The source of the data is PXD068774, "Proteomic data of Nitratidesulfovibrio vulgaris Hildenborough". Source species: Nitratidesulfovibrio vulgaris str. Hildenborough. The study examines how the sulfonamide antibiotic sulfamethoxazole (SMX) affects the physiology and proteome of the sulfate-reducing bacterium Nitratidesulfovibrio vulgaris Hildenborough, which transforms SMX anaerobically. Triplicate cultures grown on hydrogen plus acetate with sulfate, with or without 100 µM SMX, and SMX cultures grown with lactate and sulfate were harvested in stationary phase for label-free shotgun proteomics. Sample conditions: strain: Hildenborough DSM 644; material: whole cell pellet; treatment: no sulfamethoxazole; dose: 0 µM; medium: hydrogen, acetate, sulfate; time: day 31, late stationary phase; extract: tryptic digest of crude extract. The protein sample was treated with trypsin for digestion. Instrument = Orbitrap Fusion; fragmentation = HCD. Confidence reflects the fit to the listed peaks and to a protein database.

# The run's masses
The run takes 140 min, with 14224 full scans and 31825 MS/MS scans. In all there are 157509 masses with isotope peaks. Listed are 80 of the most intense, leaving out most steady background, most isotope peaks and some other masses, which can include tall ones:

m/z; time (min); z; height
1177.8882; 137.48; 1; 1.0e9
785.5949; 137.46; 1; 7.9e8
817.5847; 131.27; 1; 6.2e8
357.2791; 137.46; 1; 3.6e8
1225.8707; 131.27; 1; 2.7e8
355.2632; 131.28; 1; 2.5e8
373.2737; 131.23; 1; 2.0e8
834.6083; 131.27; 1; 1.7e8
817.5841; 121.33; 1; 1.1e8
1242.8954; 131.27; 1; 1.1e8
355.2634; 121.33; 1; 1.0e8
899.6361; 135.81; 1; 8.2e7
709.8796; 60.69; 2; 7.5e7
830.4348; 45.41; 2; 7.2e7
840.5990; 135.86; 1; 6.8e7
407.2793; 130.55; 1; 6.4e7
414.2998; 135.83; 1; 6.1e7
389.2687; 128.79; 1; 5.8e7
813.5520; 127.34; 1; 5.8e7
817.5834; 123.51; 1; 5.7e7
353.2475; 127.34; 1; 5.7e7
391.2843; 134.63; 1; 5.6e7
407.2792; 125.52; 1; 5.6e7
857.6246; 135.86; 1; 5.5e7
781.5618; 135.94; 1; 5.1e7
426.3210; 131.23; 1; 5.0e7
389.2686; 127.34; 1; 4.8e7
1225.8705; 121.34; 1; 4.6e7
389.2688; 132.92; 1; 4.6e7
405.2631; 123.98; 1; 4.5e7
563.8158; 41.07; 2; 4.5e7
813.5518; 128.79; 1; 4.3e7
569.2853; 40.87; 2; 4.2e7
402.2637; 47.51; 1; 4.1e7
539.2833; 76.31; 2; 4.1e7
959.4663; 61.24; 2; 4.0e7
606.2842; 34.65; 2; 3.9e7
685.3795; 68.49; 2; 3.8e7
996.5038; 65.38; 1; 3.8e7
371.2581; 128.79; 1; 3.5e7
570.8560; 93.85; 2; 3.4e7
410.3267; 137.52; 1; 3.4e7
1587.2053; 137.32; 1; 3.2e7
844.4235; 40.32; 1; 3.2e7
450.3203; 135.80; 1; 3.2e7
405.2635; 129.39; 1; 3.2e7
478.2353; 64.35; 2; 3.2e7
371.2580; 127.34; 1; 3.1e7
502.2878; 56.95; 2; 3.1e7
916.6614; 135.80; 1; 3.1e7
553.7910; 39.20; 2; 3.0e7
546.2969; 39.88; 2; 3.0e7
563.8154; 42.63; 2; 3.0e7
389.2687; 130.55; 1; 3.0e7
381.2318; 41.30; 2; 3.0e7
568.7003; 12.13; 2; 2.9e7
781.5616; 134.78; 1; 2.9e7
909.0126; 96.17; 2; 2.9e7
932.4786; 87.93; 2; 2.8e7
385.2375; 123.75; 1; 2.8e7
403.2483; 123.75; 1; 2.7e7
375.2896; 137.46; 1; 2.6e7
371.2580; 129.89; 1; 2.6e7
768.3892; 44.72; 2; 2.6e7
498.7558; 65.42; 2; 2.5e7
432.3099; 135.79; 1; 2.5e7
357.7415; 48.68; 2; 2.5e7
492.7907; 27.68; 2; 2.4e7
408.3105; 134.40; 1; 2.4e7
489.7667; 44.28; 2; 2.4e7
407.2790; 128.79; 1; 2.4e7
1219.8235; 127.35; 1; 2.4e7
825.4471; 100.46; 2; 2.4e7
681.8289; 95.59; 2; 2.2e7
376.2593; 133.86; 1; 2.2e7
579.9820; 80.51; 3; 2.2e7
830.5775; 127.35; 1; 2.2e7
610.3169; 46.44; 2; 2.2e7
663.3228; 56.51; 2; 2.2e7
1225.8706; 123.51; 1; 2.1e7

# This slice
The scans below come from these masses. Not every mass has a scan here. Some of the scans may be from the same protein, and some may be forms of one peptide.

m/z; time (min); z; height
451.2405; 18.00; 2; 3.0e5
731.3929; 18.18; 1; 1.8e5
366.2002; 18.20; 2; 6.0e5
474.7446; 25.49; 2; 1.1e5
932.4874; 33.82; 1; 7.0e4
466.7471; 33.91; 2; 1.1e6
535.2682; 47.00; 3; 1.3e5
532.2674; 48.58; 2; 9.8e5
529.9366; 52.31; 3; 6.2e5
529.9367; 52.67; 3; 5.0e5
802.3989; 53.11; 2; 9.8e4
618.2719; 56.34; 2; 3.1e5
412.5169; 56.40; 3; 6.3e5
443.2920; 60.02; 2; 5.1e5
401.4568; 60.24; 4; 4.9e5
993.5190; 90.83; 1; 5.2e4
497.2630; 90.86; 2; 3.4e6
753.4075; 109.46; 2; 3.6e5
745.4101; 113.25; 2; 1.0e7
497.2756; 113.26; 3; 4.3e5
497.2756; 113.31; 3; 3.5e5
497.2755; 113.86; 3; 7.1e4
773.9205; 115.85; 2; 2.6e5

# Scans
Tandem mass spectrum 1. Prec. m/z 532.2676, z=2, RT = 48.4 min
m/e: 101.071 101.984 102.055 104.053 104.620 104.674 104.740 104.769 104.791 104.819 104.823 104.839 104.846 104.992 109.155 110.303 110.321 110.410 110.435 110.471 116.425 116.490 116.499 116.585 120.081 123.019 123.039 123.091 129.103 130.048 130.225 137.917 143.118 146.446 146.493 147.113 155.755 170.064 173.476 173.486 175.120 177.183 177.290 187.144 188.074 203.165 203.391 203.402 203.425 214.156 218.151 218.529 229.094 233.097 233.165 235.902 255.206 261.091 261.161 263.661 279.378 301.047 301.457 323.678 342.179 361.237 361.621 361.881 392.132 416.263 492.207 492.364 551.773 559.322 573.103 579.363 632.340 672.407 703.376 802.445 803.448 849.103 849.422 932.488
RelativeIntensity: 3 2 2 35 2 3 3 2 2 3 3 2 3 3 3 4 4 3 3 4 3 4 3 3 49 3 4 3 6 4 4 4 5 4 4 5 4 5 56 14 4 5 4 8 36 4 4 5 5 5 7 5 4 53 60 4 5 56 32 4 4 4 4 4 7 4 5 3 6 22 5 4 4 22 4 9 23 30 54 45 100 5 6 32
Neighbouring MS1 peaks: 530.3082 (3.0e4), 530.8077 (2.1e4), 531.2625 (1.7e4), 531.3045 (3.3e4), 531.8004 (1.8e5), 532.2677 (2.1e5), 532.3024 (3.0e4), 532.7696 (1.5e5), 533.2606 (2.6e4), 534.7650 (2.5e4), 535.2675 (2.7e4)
Matched peaks: [(147.113, "y1"), (218.151, "y2"), (559.322, "y5"), (672.407, "y6"), (803.448, "y7"), (932.488, "y8"), (261.091, "b2"), (392.132, "b3"), (129.103, "y1-18"), (233.097, "a2"), (342.179, "internal INN"), (102.055, "immonium E"), (104.053, "immonium M")]
Rank 1: MEMINNIAK
Estimated confidence: secure
Other possibilities: none close
From: ATP synthase subunit beta (atpD, Q72E04)

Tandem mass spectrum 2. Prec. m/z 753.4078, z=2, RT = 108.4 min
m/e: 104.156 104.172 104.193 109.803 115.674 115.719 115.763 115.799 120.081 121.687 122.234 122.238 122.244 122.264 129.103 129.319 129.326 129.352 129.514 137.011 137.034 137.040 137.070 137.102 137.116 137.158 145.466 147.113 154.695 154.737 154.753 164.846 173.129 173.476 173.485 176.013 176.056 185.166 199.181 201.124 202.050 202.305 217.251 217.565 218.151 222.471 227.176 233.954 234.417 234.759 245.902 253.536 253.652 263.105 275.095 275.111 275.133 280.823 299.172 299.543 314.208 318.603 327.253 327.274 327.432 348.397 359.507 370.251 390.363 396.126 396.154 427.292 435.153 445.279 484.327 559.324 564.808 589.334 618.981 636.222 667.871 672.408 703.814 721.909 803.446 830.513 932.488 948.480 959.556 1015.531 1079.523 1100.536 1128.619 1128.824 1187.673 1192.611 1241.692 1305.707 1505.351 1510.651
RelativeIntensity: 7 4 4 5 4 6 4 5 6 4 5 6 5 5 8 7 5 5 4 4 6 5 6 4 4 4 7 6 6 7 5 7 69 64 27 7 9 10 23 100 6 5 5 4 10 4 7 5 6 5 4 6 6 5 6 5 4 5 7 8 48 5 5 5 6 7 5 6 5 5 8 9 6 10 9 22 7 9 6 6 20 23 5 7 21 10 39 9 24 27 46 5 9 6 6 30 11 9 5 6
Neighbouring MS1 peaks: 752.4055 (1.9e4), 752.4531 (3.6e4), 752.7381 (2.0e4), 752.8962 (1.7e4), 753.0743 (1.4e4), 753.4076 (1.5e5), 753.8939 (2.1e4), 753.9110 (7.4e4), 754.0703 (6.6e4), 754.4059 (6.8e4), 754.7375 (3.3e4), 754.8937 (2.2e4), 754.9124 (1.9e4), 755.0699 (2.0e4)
Compared with scan 1, the neutral mass is about 442.28 Da heavier. Recurring here: that scan's y1, y2, y5, y6, y7 and y8.
Matched peaks: [(147.113, "y1"), (218.151, "y2"), (445.279, "y4"), (559.324, "y5"), (672.408, "y6"), (803.446, "y7"), (932.488, "y8"), (1079.523, "y9"), (1192.611, "y10"), (1305.707, "y11"), (201.124, "b2"), (314.208, "b3"), (427.292, "b4"), (129.103, "y1-18"), (1015.531, "y9-64"), (1128.619, "y10-64"), (1241.692, "y11-64"), (173.129, "a2"), (199.181, "internal IL-28"), (227.176, "internal IL"), (299.172, "internal NIA")]
Rank 1: TVILM[Oxidation]EMINNIAK
Estimated confidence: secure
Other possibilities: none close
From: ATP synthase subunit beta (atpD, Q72E04)

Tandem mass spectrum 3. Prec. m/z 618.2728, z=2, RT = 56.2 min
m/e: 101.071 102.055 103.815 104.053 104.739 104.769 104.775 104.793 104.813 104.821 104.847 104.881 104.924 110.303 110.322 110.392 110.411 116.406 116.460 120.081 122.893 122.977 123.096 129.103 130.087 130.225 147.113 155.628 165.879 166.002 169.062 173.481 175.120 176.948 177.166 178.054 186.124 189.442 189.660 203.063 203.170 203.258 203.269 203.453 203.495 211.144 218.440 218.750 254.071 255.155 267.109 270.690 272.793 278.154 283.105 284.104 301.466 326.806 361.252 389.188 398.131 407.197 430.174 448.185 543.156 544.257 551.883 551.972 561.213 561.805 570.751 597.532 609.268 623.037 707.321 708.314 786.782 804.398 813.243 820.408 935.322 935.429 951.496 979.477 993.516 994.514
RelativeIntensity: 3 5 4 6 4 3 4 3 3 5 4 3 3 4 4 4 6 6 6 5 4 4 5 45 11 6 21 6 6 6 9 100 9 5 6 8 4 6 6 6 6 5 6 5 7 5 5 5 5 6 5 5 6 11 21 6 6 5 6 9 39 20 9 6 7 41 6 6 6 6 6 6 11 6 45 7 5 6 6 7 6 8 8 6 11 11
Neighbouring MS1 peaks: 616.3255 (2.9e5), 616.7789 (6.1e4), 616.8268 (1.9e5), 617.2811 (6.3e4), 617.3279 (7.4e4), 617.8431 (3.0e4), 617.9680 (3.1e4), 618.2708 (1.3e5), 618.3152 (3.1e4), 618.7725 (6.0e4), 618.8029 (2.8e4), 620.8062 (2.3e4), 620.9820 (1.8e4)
Matched peaks: [(147.113, "y1"), (278.154, "y2"), (407.197, "y3"), (544.257, "y4"), (707.321, "y5"), (820.408, "y6"), (935.429, "y7"), (129.103, "y1-18"), (130.087, "y1-17"), (389.188, "y3-18"), (169.062, "b2-18"), (283.105, "b3-18"), (398.131, "b4-18"), (102.055, "a1"), (609.268, "prec-18^2"), (430.174, "internal YHE"), (561.213, "internal YHEM"), (104.053, "immonium M")]
Rank 1: EGNDLYHEMK
Estimated confidence: secure
Other possibilities: none close
From: ATP synthase subunit beta (atpD, Q72E04)

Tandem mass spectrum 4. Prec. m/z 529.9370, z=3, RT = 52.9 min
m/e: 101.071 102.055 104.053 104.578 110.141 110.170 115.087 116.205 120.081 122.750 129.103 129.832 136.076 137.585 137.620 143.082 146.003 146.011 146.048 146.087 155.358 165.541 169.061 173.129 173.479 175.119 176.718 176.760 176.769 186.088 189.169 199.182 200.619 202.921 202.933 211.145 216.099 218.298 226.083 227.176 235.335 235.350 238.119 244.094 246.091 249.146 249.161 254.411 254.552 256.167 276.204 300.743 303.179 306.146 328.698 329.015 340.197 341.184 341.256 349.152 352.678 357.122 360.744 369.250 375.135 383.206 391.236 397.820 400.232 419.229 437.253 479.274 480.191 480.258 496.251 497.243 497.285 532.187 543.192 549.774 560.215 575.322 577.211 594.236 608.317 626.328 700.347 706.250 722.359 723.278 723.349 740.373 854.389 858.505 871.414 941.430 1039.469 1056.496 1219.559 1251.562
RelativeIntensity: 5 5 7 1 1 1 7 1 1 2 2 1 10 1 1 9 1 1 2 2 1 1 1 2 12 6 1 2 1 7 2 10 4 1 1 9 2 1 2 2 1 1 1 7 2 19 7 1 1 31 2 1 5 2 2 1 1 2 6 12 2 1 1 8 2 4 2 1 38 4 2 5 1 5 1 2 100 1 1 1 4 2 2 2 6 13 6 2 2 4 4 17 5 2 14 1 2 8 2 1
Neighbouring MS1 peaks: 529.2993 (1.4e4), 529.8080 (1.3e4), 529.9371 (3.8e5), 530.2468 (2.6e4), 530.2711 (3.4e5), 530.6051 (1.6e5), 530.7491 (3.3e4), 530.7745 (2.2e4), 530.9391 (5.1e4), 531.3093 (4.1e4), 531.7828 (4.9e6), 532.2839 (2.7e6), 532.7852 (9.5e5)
Matched peaks: [(175.119, "y1"), (303.179, "y3"), (400.232, "y4"), (200.619, "y4^2"), (497.285, "y5"), (249.146, "y5^2"), (626.328, "y6"), (740.373, "y7"), (871.414, "y8"), (1056.496, "y10"), (1219.559, "y11"), (143.082, "b2"), (256.167, "b3"), (369.250, "b4"), (383.206, "y4-17"), (480.258, "y5-17"), (608.317, "y6-18"), (722.359, "y7-18"), (723.349, "y7-17"), (854.389, "y8-17"), (1039.469, "y10-17"), (115.087, "a2"), (341.256, "a4"), (186.088, "internal GQ"), (199.182, "internal LI-28"), (216.099, "internal NE-28"), (226.083, "internal NE-18"), (227.176, "internal LI"), (244.094, "internal NE"), (246.091, "internal MN"), (349.152, "internal YGQ"), (357.122, "internal MNE-18"), (375.135, "internal MNE"), (480.191, "internal YGQM"), (101.071, "immonium Q"), (102.055, "immonium E"), (104.053, "immonium M"), (136.076, "immonium Y")]
Rank 1: AALIYGQMNEPPGAR
Estimated confidence: secure
Other possibilities: none close
From: ATP synthase subunit beta (atpD, Q72E04)

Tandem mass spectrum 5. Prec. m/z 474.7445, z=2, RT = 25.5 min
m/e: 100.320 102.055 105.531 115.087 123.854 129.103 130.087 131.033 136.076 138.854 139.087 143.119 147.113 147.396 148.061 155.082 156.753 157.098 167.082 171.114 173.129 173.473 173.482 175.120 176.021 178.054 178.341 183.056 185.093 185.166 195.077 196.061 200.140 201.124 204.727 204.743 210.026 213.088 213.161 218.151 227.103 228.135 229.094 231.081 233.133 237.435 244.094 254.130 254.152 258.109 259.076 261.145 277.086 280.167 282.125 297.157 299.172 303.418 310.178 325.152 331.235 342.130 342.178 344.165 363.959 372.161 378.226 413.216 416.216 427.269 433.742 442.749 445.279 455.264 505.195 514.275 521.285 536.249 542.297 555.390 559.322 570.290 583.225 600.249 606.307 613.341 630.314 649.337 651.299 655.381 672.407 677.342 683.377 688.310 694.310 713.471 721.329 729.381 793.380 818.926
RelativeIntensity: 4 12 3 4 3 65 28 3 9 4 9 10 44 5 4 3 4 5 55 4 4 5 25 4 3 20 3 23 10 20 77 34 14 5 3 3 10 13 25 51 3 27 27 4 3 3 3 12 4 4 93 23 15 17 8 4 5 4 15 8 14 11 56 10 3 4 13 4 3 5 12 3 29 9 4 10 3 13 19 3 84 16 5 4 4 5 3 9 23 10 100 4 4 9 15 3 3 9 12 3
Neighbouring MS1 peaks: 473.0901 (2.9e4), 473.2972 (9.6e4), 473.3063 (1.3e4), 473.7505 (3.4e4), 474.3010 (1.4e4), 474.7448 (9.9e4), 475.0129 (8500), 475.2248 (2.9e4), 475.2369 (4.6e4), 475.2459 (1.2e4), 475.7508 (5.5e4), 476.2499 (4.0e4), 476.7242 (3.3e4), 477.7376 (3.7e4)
Compared with scan 2, the neutral mass is about 557.33 Da lighter. Recurring here: scan 2's y1, y2, y4, y5 and y6.
Matched peaks: [(147.113, "y1"), (218.151, "y2"), (331.235, "y3"), (445.279, "y4"), (559.322, "y5"), (280.167, "y5^2"), (672.407, "y6"), (277.086, "b2"), (129.103, "y1-18"), (130.087, "y1-17"), (200.140, "y2-18"), (201.124, "y2-17"), (427.269, "y4-18"), (542.297, "y5-17"), (655.381, "y6-17"), (213.088, "b2-64"), (259.076, "b2-18"), (372.161, "b3-18"), (600.249, "b5-18"), (102.055, "a1"), (442.749, "prec-64^2"), (299.172, "internal NIA"), (342.178, "internal INN"), (413.216, "internal NNIA"), (455.264, "internal INNI")]
Rank 1: EM[Oxidation]INNIAK
Estimated confidence: secure
Other possibilities: none close
From: ATP synthase subunit beta (atpD, Q72E04)

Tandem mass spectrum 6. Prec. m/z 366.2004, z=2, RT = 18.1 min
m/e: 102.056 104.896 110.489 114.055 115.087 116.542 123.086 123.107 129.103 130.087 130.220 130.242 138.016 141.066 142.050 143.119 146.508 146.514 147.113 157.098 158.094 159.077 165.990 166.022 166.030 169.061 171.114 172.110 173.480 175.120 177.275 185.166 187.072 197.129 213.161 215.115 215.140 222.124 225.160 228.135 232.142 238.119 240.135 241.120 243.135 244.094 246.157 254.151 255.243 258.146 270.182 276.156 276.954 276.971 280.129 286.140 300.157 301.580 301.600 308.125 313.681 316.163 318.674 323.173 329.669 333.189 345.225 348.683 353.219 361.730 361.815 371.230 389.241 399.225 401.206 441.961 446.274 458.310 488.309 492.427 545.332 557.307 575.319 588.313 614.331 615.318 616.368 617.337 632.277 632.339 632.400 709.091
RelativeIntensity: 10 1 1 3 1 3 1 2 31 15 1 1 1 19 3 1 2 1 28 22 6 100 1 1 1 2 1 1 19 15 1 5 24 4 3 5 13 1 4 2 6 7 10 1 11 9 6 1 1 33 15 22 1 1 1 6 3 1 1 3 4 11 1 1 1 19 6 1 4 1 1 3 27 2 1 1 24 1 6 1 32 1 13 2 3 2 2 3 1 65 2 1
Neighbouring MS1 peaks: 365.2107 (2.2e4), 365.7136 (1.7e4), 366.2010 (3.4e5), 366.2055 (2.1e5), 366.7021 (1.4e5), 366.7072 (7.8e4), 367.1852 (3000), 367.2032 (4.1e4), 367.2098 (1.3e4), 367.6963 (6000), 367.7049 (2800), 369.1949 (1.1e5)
Matched peaks: [(147.113, "y1"), (276.156, "y2"), (389.241, "y3"), (488.309, "y4"), (545.332, "y5"), (616.368, "y6"), (187.072, "b2"), (244.094, "b3"), (129.103, "y1-18"), (130.087, "y1-17"), (258.146, "y2-18"), (371.230, "y3-18"), (169.061, "b2-18"), (159.077, "a2"), (157.098, "internal GV"), (185.166, "internal VL-28"), (213.161, "internal VL"), (215.140, "internal LE-28"), (228.135, "internal AGV"), (243.135, "internal LE"), (270.182, "internal GVL"), (399.225, "internal GVLE"), (102.056, "immonium E")]
Rank 1: DAGVLEK
Estimated confidence: secure
Other possibilities: none close
From: ATP synthase subunit beta (atpD, Q72E04)

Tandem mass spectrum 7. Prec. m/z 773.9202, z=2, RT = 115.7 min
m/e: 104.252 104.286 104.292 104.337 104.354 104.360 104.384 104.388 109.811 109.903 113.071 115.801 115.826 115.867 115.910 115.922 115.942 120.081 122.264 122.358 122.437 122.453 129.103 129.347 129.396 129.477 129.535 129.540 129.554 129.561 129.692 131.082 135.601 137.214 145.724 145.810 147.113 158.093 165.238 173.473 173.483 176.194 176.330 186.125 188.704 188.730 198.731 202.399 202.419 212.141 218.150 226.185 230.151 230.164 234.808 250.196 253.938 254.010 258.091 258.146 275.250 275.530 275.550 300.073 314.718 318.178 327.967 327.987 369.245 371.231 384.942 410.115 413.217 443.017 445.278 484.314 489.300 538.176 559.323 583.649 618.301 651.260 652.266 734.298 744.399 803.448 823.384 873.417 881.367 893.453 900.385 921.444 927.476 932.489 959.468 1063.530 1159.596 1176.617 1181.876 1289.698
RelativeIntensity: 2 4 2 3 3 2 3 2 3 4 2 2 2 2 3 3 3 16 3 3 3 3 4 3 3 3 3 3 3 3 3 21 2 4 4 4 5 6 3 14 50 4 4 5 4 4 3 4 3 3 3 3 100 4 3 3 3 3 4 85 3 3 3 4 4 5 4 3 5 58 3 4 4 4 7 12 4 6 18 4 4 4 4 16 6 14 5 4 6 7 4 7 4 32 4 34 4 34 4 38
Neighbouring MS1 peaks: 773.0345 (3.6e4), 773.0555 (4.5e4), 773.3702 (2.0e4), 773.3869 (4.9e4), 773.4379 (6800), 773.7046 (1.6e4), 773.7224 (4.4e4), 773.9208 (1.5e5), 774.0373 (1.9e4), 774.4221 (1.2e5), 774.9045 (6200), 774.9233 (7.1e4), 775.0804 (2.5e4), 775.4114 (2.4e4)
Relative to scan 2, the neutral mass is about 41.02 Da heavier. The peaks in common include scan 2's y1, y2, y4, y5, y7 and y8.
Matched peaks: [(147.113, "y1"), (218.150, "y2"), (445.278, "y4"), (559.323, "y5"), (803.448, "y7"), (932.489, "y8"), (1063.530, "y9"), (1176.617, "y10"), (1289.698, "y11"), (258.146, "b2"), (371.231, "b3"), (484.314, "b4"), (744.399, "b6"), (129.103, "y1-18"), (1159.596, "y10-17"), (131.082, "a1"), (230.151, "a2"), (413.217, "internal NNIA")]
Rank 1: [Carbamidomethyl]-TVILMEMINNIAK
Estimated confidence: favoured
Other possibilities: none close
From: ATP synthase subunit beta (atpD, Q72E04), if the peptide is right

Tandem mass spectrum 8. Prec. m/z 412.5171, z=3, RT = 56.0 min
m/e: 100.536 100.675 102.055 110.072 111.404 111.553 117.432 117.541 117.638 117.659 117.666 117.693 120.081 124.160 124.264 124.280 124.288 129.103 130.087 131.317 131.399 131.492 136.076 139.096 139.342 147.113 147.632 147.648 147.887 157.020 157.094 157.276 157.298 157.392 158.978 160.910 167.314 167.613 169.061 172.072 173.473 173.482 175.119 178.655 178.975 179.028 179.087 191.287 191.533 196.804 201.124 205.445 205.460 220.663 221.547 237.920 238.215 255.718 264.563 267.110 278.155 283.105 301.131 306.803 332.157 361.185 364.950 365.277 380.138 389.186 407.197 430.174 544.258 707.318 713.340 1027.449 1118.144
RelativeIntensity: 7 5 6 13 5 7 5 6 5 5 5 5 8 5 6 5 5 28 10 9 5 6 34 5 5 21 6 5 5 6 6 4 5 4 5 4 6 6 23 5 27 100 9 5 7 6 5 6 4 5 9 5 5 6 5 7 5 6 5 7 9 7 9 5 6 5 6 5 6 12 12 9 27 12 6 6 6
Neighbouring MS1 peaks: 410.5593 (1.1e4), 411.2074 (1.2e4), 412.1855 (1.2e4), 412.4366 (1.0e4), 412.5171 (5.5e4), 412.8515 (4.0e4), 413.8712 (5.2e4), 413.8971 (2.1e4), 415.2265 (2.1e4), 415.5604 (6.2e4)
The same neutral mass as scan 3, in a different charge state and at about the same time. Recurring here: scan 3's y1, y2, y3, y4 and y5.
Matched peaks: [(147.113, "y1"), (278.155, "y2"), (407.197, "y3"), (544.258, "y4"), (707.318, "y5"), (129.103, "y1-18"), (130.087, "y1-17"), (389.186, "y3-18"), (169.061, "b2-18"), (283.105, "b3-18"), (102.055, "a1"), (430.174, "internal YHE"), (110.072, "immonium H"), (136.076, "immonium Y")]
Rank 1: EGNDLYHEMK
Estimated confidence: secure
Other possibilities: none close
From: ATP synthase subunit beta (atpD, Q72E04)

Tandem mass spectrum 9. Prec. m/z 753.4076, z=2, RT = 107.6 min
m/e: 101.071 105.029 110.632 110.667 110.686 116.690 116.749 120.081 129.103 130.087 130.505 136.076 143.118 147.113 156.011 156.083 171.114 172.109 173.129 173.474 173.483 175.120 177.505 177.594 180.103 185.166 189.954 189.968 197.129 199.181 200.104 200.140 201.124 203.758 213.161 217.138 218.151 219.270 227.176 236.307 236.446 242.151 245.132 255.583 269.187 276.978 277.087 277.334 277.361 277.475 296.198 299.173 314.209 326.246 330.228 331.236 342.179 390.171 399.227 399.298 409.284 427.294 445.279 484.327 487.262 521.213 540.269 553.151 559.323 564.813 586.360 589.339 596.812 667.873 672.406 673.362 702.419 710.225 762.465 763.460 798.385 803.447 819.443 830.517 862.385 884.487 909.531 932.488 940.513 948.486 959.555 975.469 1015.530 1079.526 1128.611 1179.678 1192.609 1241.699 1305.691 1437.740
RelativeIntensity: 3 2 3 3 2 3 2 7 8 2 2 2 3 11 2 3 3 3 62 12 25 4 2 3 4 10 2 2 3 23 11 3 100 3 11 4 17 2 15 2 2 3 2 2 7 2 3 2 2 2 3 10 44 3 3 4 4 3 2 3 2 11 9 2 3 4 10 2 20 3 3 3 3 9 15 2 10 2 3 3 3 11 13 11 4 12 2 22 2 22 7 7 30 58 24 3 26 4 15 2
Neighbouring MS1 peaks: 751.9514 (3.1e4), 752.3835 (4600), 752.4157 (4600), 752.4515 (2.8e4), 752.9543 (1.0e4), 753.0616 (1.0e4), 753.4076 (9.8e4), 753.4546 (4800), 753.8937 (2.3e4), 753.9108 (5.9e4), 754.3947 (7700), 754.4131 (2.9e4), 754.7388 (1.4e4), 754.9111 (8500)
The same precursor as scan 2. A modification may sit on another residue here, which would move the fragments between the two sites. Shared peaks include that scan's y1, y2, y4, y5, y6, y9, y10 and y11.
Matched peaks: [(147.113, "y1"), (218.151, "y2"), (331.236, "y3"), (445.279, "y4"), (559.323, "y5"), (672.406, "y6"), (819.443, "y7"), (948.486, "y8"), (1079.526, "y9"), (540.269, "y9^2"), (1192.609, "y10"), (596.812, "y10^2"), (1305.691, "y11"), (201.124, "b2"), (314.209, "b3"), (427.294, "b4"), (129.103, "y1-18"), (130.087, "y1-17"), (200.140, "y2-18"), (884.487, "y8-64"), (1015.530, "y9-64"), (1128.611, "y10-64"), (564.813, "y10-64^2"), (1241.699, "y11-64"), (296.198, "b3-18"), (409.284, "b4-18"), (173.129, "a2"), (399.298, "a4"), (185.166, "internal VI-28"), (199.181, "internal IL-28"), (213.161, "internal VI"), (217.138, "internal LM-28"), (227.176, "internal IL"), (245.132, "internal LM"), (277.087, "internal EM[Oxidation]"), (299.173, "internal NIA"), (326.246, "internal VIL"), (342.179, "internal INN"), (390.171, "internal EM[Oxidation]I"), (487.262, "internal ILME"), (521.213, "internal LMEM[Oxidation]")]
Rank 1: TVILMEM[Oxidation]INNIAK
Estimated confidence: uncertain
Other possibilities: TVILM[Oxidation]EMINNIAK, uncertain
From: ATP synthase subunit beta (atpD, Q72E04)

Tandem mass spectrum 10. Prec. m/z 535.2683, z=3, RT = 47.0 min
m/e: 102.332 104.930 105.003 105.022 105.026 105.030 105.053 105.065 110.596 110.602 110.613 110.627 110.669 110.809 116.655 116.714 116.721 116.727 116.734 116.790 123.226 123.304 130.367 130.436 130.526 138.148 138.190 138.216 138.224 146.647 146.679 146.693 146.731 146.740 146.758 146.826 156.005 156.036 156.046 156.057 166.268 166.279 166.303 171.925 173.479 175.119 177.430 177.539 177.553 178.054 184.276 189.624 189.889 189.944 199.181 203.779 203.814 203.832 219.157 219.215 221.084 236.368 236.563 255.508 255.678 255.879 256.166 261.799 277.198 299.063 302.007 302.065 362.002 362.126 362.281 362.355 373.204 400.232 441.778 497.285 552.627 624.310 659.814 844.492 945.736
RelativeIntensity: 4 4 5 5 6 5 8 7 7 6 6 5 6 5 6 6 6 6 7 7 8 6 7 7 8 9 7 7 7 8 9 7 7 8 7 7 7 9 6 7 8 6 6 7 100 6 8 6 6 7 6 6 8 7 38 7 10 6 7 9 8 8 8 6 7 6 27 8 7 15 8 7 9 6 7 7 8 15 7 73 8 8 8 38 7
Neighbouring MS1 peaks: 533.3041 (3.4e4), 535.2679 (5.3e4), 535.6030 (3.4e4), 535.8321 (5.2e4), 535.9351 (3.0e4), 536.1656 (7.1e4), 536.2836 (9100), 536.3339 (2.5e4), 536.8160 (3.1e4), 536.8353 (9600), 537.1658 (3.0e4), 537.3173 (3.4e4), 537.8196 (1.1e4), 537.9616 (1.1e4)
Against scan 4, this peptide measures about 15.99 Da heavier. The peaks in common include scan 4's b3, y1, y4 and y5.
Matched peaks: [(175.119, "y1"), (400.232, "y4"), (497.285, "y5"), (256.166, "b3")]
Rank 1: AALIYGQM[Oxidation]NEPPGAR
Estimated confidence: probable
Other possibilities: none close
From: ATP synthase subunit beta (atpD, Q72E04)

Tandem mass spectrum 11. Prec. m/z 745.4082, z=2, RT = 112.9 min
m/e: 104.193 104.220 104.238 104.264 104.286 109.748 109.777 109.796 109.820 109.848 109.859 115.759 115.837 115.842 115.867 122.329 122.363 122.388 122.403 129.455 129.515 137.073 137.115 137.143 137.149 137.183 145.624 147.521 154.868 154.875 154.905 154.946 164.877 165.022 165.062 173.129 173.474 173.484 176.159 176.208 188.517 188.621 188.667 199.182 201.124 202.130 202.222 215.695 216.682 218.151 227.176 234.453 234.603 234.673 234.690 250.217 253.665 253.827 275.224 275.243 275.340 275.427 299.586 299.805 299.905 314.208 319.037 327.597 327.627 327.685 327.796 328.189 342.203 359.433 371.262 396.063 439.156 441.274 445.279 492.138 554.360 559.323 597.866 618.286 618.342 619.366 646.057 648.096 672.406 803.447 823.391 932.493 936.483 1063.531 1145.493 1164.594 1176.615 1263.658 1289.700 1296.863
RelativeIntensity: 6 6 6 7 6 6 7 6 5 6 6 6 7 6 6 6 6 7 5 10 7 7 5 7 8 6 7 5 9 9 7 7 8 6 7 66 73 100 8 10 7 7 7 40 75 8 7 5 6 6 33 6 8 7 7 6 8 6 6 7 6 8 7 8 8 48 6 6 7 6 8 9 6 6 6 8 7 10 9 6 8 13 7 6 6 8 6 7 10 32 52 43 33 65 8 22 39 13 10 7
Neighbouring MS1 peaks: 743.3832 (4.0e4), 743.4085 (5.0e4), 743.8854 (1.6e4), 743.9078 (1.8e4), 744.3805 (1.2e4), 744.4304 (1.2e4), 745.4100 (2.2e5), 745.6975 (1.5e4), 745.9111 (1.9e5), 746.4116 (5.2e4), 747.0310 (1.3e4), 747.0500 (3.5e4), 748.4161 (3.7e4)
Compared with scan 2, this peptide measures about 16.00 Da lighter. Recurring here: scan 2's b2, b3, y2, y4, y5, y6, y7 and y8. Shifted by that mass: that scan's y9 to 1063.531, y10 to 1176.615, y11 to 1289.700.
Matched peaks: [(218.151, "y2"), (445.279, "y4"), (559.323, "y5"), (672.406, "y6"), (803.447, "y7"), (932.493, "y8"), (1063.531, "y9"), (1176.615, "y10"), (1289.700, "y11"), (201.124, "b2"), (314.208, "b3"), (173.129, "a2"), (202.130, "b2 iso1")]
Rank 1: TVILMEMINNIAK
Estimated confidence: secure
Other possibilities: none close
From: ATP synthase subunit beta (atpD, Q72E04)
Probably co-isolated: LIVDLIYEGGLER, 2+, precursor 745.42. Ions: b2 227.176, b4 441.274, b5 554.360, y8 936.483, y10 1164.594, y11 1263.658

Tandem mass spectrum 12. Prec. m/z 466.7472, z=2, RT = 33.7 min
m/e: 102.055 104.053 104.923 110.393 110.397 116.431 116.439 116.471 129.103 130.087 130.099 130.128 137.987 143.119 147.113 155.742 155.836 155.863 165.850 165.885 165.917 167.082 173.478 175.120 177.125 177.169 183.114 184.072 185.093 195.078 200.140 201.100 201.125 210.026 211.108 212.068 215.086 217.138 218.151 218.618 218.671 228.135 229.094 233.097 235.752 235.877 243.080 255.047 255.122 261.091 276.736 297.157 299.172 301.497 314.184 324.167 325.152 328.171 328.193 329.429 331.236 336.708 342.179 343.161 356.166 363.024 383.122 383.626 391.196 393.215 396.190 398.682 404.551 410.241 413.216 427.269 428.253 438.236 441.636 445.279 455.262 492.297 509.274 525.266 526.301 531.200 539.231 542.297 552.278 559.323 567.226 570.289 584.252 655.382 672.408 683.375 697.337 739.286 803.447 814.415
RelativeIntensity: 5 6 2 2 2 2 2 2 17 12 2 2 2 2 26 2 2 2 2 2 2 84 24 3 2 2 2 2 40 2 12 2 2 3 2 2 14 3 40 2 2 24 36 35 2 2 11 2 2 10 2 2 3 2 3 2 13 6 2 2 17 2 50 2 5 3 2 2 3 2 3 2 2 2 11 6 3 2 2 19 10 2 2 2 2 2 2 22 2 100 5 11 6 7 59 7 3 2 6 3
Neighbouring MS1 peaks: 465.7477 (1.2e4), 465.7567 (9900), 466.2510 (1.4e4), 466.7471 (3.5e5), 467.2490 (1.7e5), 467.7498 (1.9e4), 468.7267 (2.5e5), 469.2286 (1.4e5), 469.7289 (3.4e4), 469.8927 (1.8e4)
Against scan 5, the neutral mass is about 15.99 Da lighter. Shared peaks include that scan's y1, y2, y3, y4, y5 and y6. Shifted by that mass: that scan's b2 to 261.091.
Matched peaks: [(147.113, "y1"), (218.151, "y2"), (331.236, "y3"), (445.279, "y4"), (559.323, "y5"), (672.408, "y6"), (336.708, "y6^2"), (803.447, "y7"), (261.091, "b2"), (129.103, "y1-18"), (130.087, "y1-17"), (200.140, "y2-18"), (201.125, "y2-17"), (427.269, "y4-18"), (428.253, "y4-17"), (542.297, "y5-17"), (655.382, "y6-17"), (328.193, "y6-17^2"), (243.080, "b2-18"), (356.166, "b3-18"), (584.252, "b5-18"), (697.337, "b6-18"), (102.055, "a1"), (233.097, "a2"), (201.100, "internal NN-28"), (228.135, "internal IN"), (229.094, "internal NN"), (299.172, "internal NIA"), (342.179, "internal INN"), (413.216, "internal NNIA"), (455.262, "internal INNI"), (104.053, "immonium M")]
Rank 1: EMINNIAK
Estimated confidence: secure
Other possibilities: none close
From: ATP synthase subunit beta (atpD, Q72E04)

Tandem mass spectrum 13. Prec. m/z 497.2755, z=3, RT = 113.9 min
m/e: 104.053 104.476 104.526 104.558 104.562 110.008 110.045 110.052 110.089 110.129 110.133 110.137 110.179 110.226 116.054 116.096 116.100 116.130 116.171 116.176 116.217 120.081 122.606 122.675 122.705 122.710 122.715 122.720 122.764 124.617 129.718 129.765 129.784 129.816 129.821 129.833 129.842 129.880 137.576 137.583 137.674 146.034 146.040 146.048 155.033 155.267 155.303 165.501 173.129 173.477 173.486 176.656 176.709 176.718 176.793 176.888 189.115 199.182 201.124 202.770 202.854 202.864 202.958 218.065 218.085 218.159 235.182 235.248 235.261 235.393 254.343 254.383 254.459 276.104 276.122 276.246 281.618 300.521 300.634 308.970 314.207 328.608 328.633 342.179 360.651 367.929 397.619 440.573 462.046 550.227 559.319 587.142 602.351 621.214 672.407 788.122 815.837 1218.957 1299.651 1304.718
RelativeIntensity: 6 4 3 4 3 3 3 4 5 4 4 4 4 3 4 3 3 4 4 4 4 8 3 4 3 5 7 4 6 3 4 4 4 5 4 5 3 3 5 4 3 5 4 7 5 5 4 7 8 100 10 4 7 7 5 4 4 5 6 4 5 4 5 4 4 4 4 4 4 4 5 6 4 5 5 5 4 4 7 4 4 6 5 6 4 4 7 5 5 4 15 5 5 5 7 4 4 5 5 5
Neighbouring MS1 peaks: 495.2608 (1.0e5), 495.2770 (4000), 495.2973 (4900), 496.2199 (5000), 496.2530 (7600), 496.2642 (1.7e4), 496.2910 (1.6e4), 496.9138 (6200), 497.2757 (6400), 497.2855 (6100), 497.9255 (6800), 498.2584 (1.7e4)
Same neutral mass as scan 11, at another charge. Shared peaks include scan 11's b2, b3, y5 and y6.
Matched peaks: [(559.319, "y5"), (672.407, "y6"), (201.124, "b2"), (314.207, "b3"), (173.129, "a2"), (104.053, "immonium M")]
Rank 1: TVILMEMINNIAK
Estimated confidence: probable
Other possibilities: none close
From: ATP synthase subunit beta (atpD, Q72E04)

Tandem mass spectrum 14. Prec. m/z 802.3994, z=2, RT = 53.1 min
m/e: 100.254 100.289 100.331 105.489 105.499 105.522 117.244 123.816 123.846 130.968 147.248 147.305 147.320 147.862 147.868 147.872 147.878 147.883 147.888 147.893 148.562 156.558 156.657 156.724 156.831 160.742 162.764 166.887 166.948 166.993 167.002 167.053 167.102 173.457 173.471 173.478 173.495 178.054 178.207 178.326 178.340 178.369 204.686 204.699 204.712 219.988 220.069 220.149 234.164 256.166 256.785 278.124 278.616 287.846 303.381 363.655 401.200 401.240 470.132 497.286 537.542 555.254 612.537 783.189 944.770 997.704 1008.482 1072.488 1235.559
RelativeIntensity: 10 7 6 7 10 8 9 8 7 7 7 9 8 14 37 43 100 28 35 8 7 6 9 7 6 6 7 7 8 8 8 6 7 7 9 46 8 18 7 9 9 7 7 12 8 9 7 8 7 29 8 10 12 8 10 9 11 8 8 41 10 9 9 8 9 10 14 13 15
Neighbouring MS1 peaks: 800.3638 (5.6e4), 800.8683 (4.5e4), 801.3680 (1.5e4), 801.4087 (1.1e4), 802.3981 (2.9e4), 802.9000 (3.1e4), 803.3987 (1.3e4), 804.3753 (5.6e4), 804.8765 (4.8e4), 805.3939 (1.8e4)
Compared with scan 4, this peptide measures about 16.00 Da heavier. Recurring here: that scan's b3 and y5. Shifted by that mass: scan 4's y10 to 1072.488, y11 to 1235.559.
Matched peaks: [(497.286, "y5"), (1072.488, "y10"), (1235.559, "y11"), (256.166, "b3"), (1008.482, "y10-64")]
Rank 1: AALIYGQM[Oxidation]NEPPGAR
Estimated confidence: probable
Other possibilities: none close
From: ATP synthase subunit beta (atpD, Q72E04)

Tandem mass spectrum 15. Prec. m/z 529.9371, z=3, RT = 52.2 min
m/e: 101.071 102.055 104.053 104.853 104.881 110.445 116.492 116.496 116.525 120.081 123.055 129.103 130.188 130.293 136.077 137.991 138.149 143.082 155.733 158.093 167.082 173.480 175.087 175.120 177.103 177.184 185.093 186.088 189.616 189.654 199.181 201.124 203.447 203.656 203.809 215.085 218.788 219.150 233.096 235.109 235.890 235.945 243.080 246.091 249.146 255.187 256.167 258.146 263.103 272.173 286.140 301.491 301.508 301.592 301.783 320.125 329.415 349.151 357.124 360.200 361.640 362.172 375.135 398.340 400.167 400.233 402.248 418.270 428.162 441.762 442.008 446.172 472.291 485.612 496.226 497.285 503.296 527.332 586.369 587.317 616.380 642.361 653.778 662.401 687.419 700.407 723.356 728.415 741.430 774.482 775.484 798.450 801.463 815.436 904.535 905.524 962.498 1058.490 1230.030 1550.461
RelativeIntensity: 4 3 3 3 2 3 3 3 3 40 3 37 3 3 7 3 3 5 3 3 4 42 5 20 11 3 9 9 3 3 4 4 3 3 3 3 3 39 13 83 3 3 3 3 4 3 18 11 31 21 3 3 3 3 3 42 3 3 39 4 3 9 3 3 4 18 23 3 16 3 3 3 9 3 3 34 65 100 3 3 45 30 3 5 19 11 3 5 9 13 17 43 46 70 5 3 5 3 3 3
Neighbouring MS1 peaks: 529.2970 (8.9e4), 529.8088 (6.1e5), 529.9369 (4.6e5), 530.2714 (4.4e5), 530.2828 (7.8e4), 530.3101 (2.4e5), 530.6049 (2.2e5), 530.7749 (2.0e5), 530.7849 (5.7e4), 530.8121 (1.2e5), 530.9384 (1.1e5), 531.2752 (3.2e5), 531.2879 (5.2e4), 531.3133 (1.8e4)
The same precursor as scan 4. Recurring here: scan 4's b2, b3, y1, y4, y5 and y5^2.
Matched peaks: [(175.120, "y1"), (400.233, "y4"), (497.285, "y5"), (249.146, "y5^2"), (143.082, "b2"), (256.167, "b3"), (158.093, "y1-17"), (362.172, "y7-17^2"), (101.071, "immonium Q"), (102.055, "immonium E"), (104.053, "immonium M"), (136.077, "immonium Y")]
Rank 1: AALIYGQMNEPPGAR
Estimated confidence: probable
Other possibilities: none close
From: ATP synthase subunit beta (atpD, Q72E04)
Probably co-isolated: DFGVDPALAR, 2+, precursor 530.77. Ions: b2 263.103, b3 320.125, y5 527.332, y6 642.361, y7 741.430, y8 798.450

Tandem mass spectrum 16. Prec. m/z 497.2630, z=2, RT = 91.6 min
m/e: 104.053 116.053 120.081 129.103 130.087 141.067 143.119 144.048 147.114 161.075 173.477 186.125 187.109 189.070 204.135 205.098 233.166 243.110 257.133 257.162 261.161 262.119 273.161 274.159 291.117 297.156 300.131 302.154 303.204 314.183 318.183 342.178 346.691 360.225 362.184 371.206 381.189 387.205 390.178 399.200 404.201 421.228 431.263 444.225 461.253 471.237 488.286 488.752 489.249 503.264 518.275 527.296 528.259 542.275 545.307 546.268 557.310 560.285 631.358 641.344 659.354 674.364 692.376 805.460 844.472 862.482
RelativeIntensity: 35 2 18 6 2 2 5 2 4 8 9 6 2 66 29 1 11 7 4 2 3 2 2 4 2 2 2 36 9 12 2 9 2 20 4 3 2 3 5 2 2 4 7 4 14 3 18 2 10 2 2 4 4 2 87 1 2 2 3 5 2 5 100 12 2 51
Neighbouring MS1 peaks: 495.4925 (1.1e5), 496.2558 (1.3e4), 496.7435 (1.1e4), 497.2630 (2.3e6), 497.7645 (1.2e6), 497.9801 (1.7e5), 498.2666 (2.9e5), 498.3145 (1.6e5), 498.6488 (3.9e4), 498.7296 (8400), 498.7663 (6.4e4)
Matched peaks: [(147.114, "y1"), (204.135, "y2"), (303.204, "y3"), (360.225, "y4"), (431.263, "y5"), (488.286, "y6"), (545.307, "y7"), (273.161, "y7^2"), (692.376, "y8"), (346.691, "y8^2"), (805.460, "y9"), (862.482, "y10"), (189.070, "b2"), (302.154, "b3"), (129.103, "y1-18"), (130.087, "y1-17"), (186.125, "y2-18"), (187.109, "y2-17"), (161.075, "a2"), (274.159, "a3"), (488.752, "prec-17^2"), (205.098, "internal FG"), (233.166, "internal LF-28"), (243.110, "internal GGAG"), (261.161, "internal LF"), (262.119, "internal FGG"), (318.183, "internal GLF"), (104.053, "immonium M"), (120.081, "immonium F")]
Rank 1: MGLFGGAGVGK
Estimated confidence: secure
Other possibilities: none close
From: ATP synthase subunit beta (atpD, Q72E04)

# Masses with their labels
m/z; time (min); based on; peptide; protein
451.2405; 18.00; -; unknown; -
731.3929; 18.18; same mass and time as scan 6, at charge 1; DAGVLEK; atpD
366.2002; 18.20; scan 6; DAGVLEK; atpD
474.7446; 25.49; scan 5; EM[Oxidation]INNIAK; atpD
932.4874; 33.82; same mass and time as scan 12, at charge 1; EMINNIAK; atpD
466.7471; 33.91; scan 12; EMINNIAK; atpD
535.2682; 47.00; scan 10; AALIYGQM[Oxidation]NEPPGAR; atpD
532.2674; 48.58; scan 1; MEMINNIAK; atpD
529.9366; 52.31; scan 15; AALIYGQMNEPPGAR; atpD
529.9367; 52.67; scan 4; AALIYGQMNEPPGAR; atpD
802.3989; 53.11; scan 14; AALIYGQM[Oxidation]NEPPGAR; atpD
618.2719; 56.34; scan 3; EGNDLYHEMK; atpD
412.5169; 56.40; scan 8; EGNDLYHEMK; atpD
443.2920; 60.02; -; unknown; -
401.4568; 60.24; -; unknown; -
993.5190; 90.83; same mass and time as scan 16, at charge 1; MGLFGGAGVGK; atpD
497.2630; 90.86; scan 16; MGLFGGAGVGK; atpD
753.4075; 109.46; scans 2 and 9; TVILM[Oxidation]EMINNIAK; atpD
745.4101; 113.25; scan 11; TVILMEMINNIAK; atpD
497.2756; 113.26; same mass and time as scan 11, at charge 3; TVILMEMINNIAK; atpD
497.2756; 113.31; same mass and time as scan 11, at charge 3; TVILMEMINNIAK; atpD
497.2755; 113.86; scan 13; TVILMEMINNIAK; atpD
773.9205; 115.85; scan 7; [Carbamidomethyl]-TVILMEMINNIAK (uncertain); atpD, if the peptide is right

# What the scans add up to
- Scans 1, 2, 3, 4, 5, 6, 8, 9, 10, 11, 12, 13, 14, 15 and 16: 7 peptides of ATP synthase subunit beta (atpD, Q72E04). These scans cover residues 152-175 and 192-223 of its 470 residues. Scan 7 may belong here too.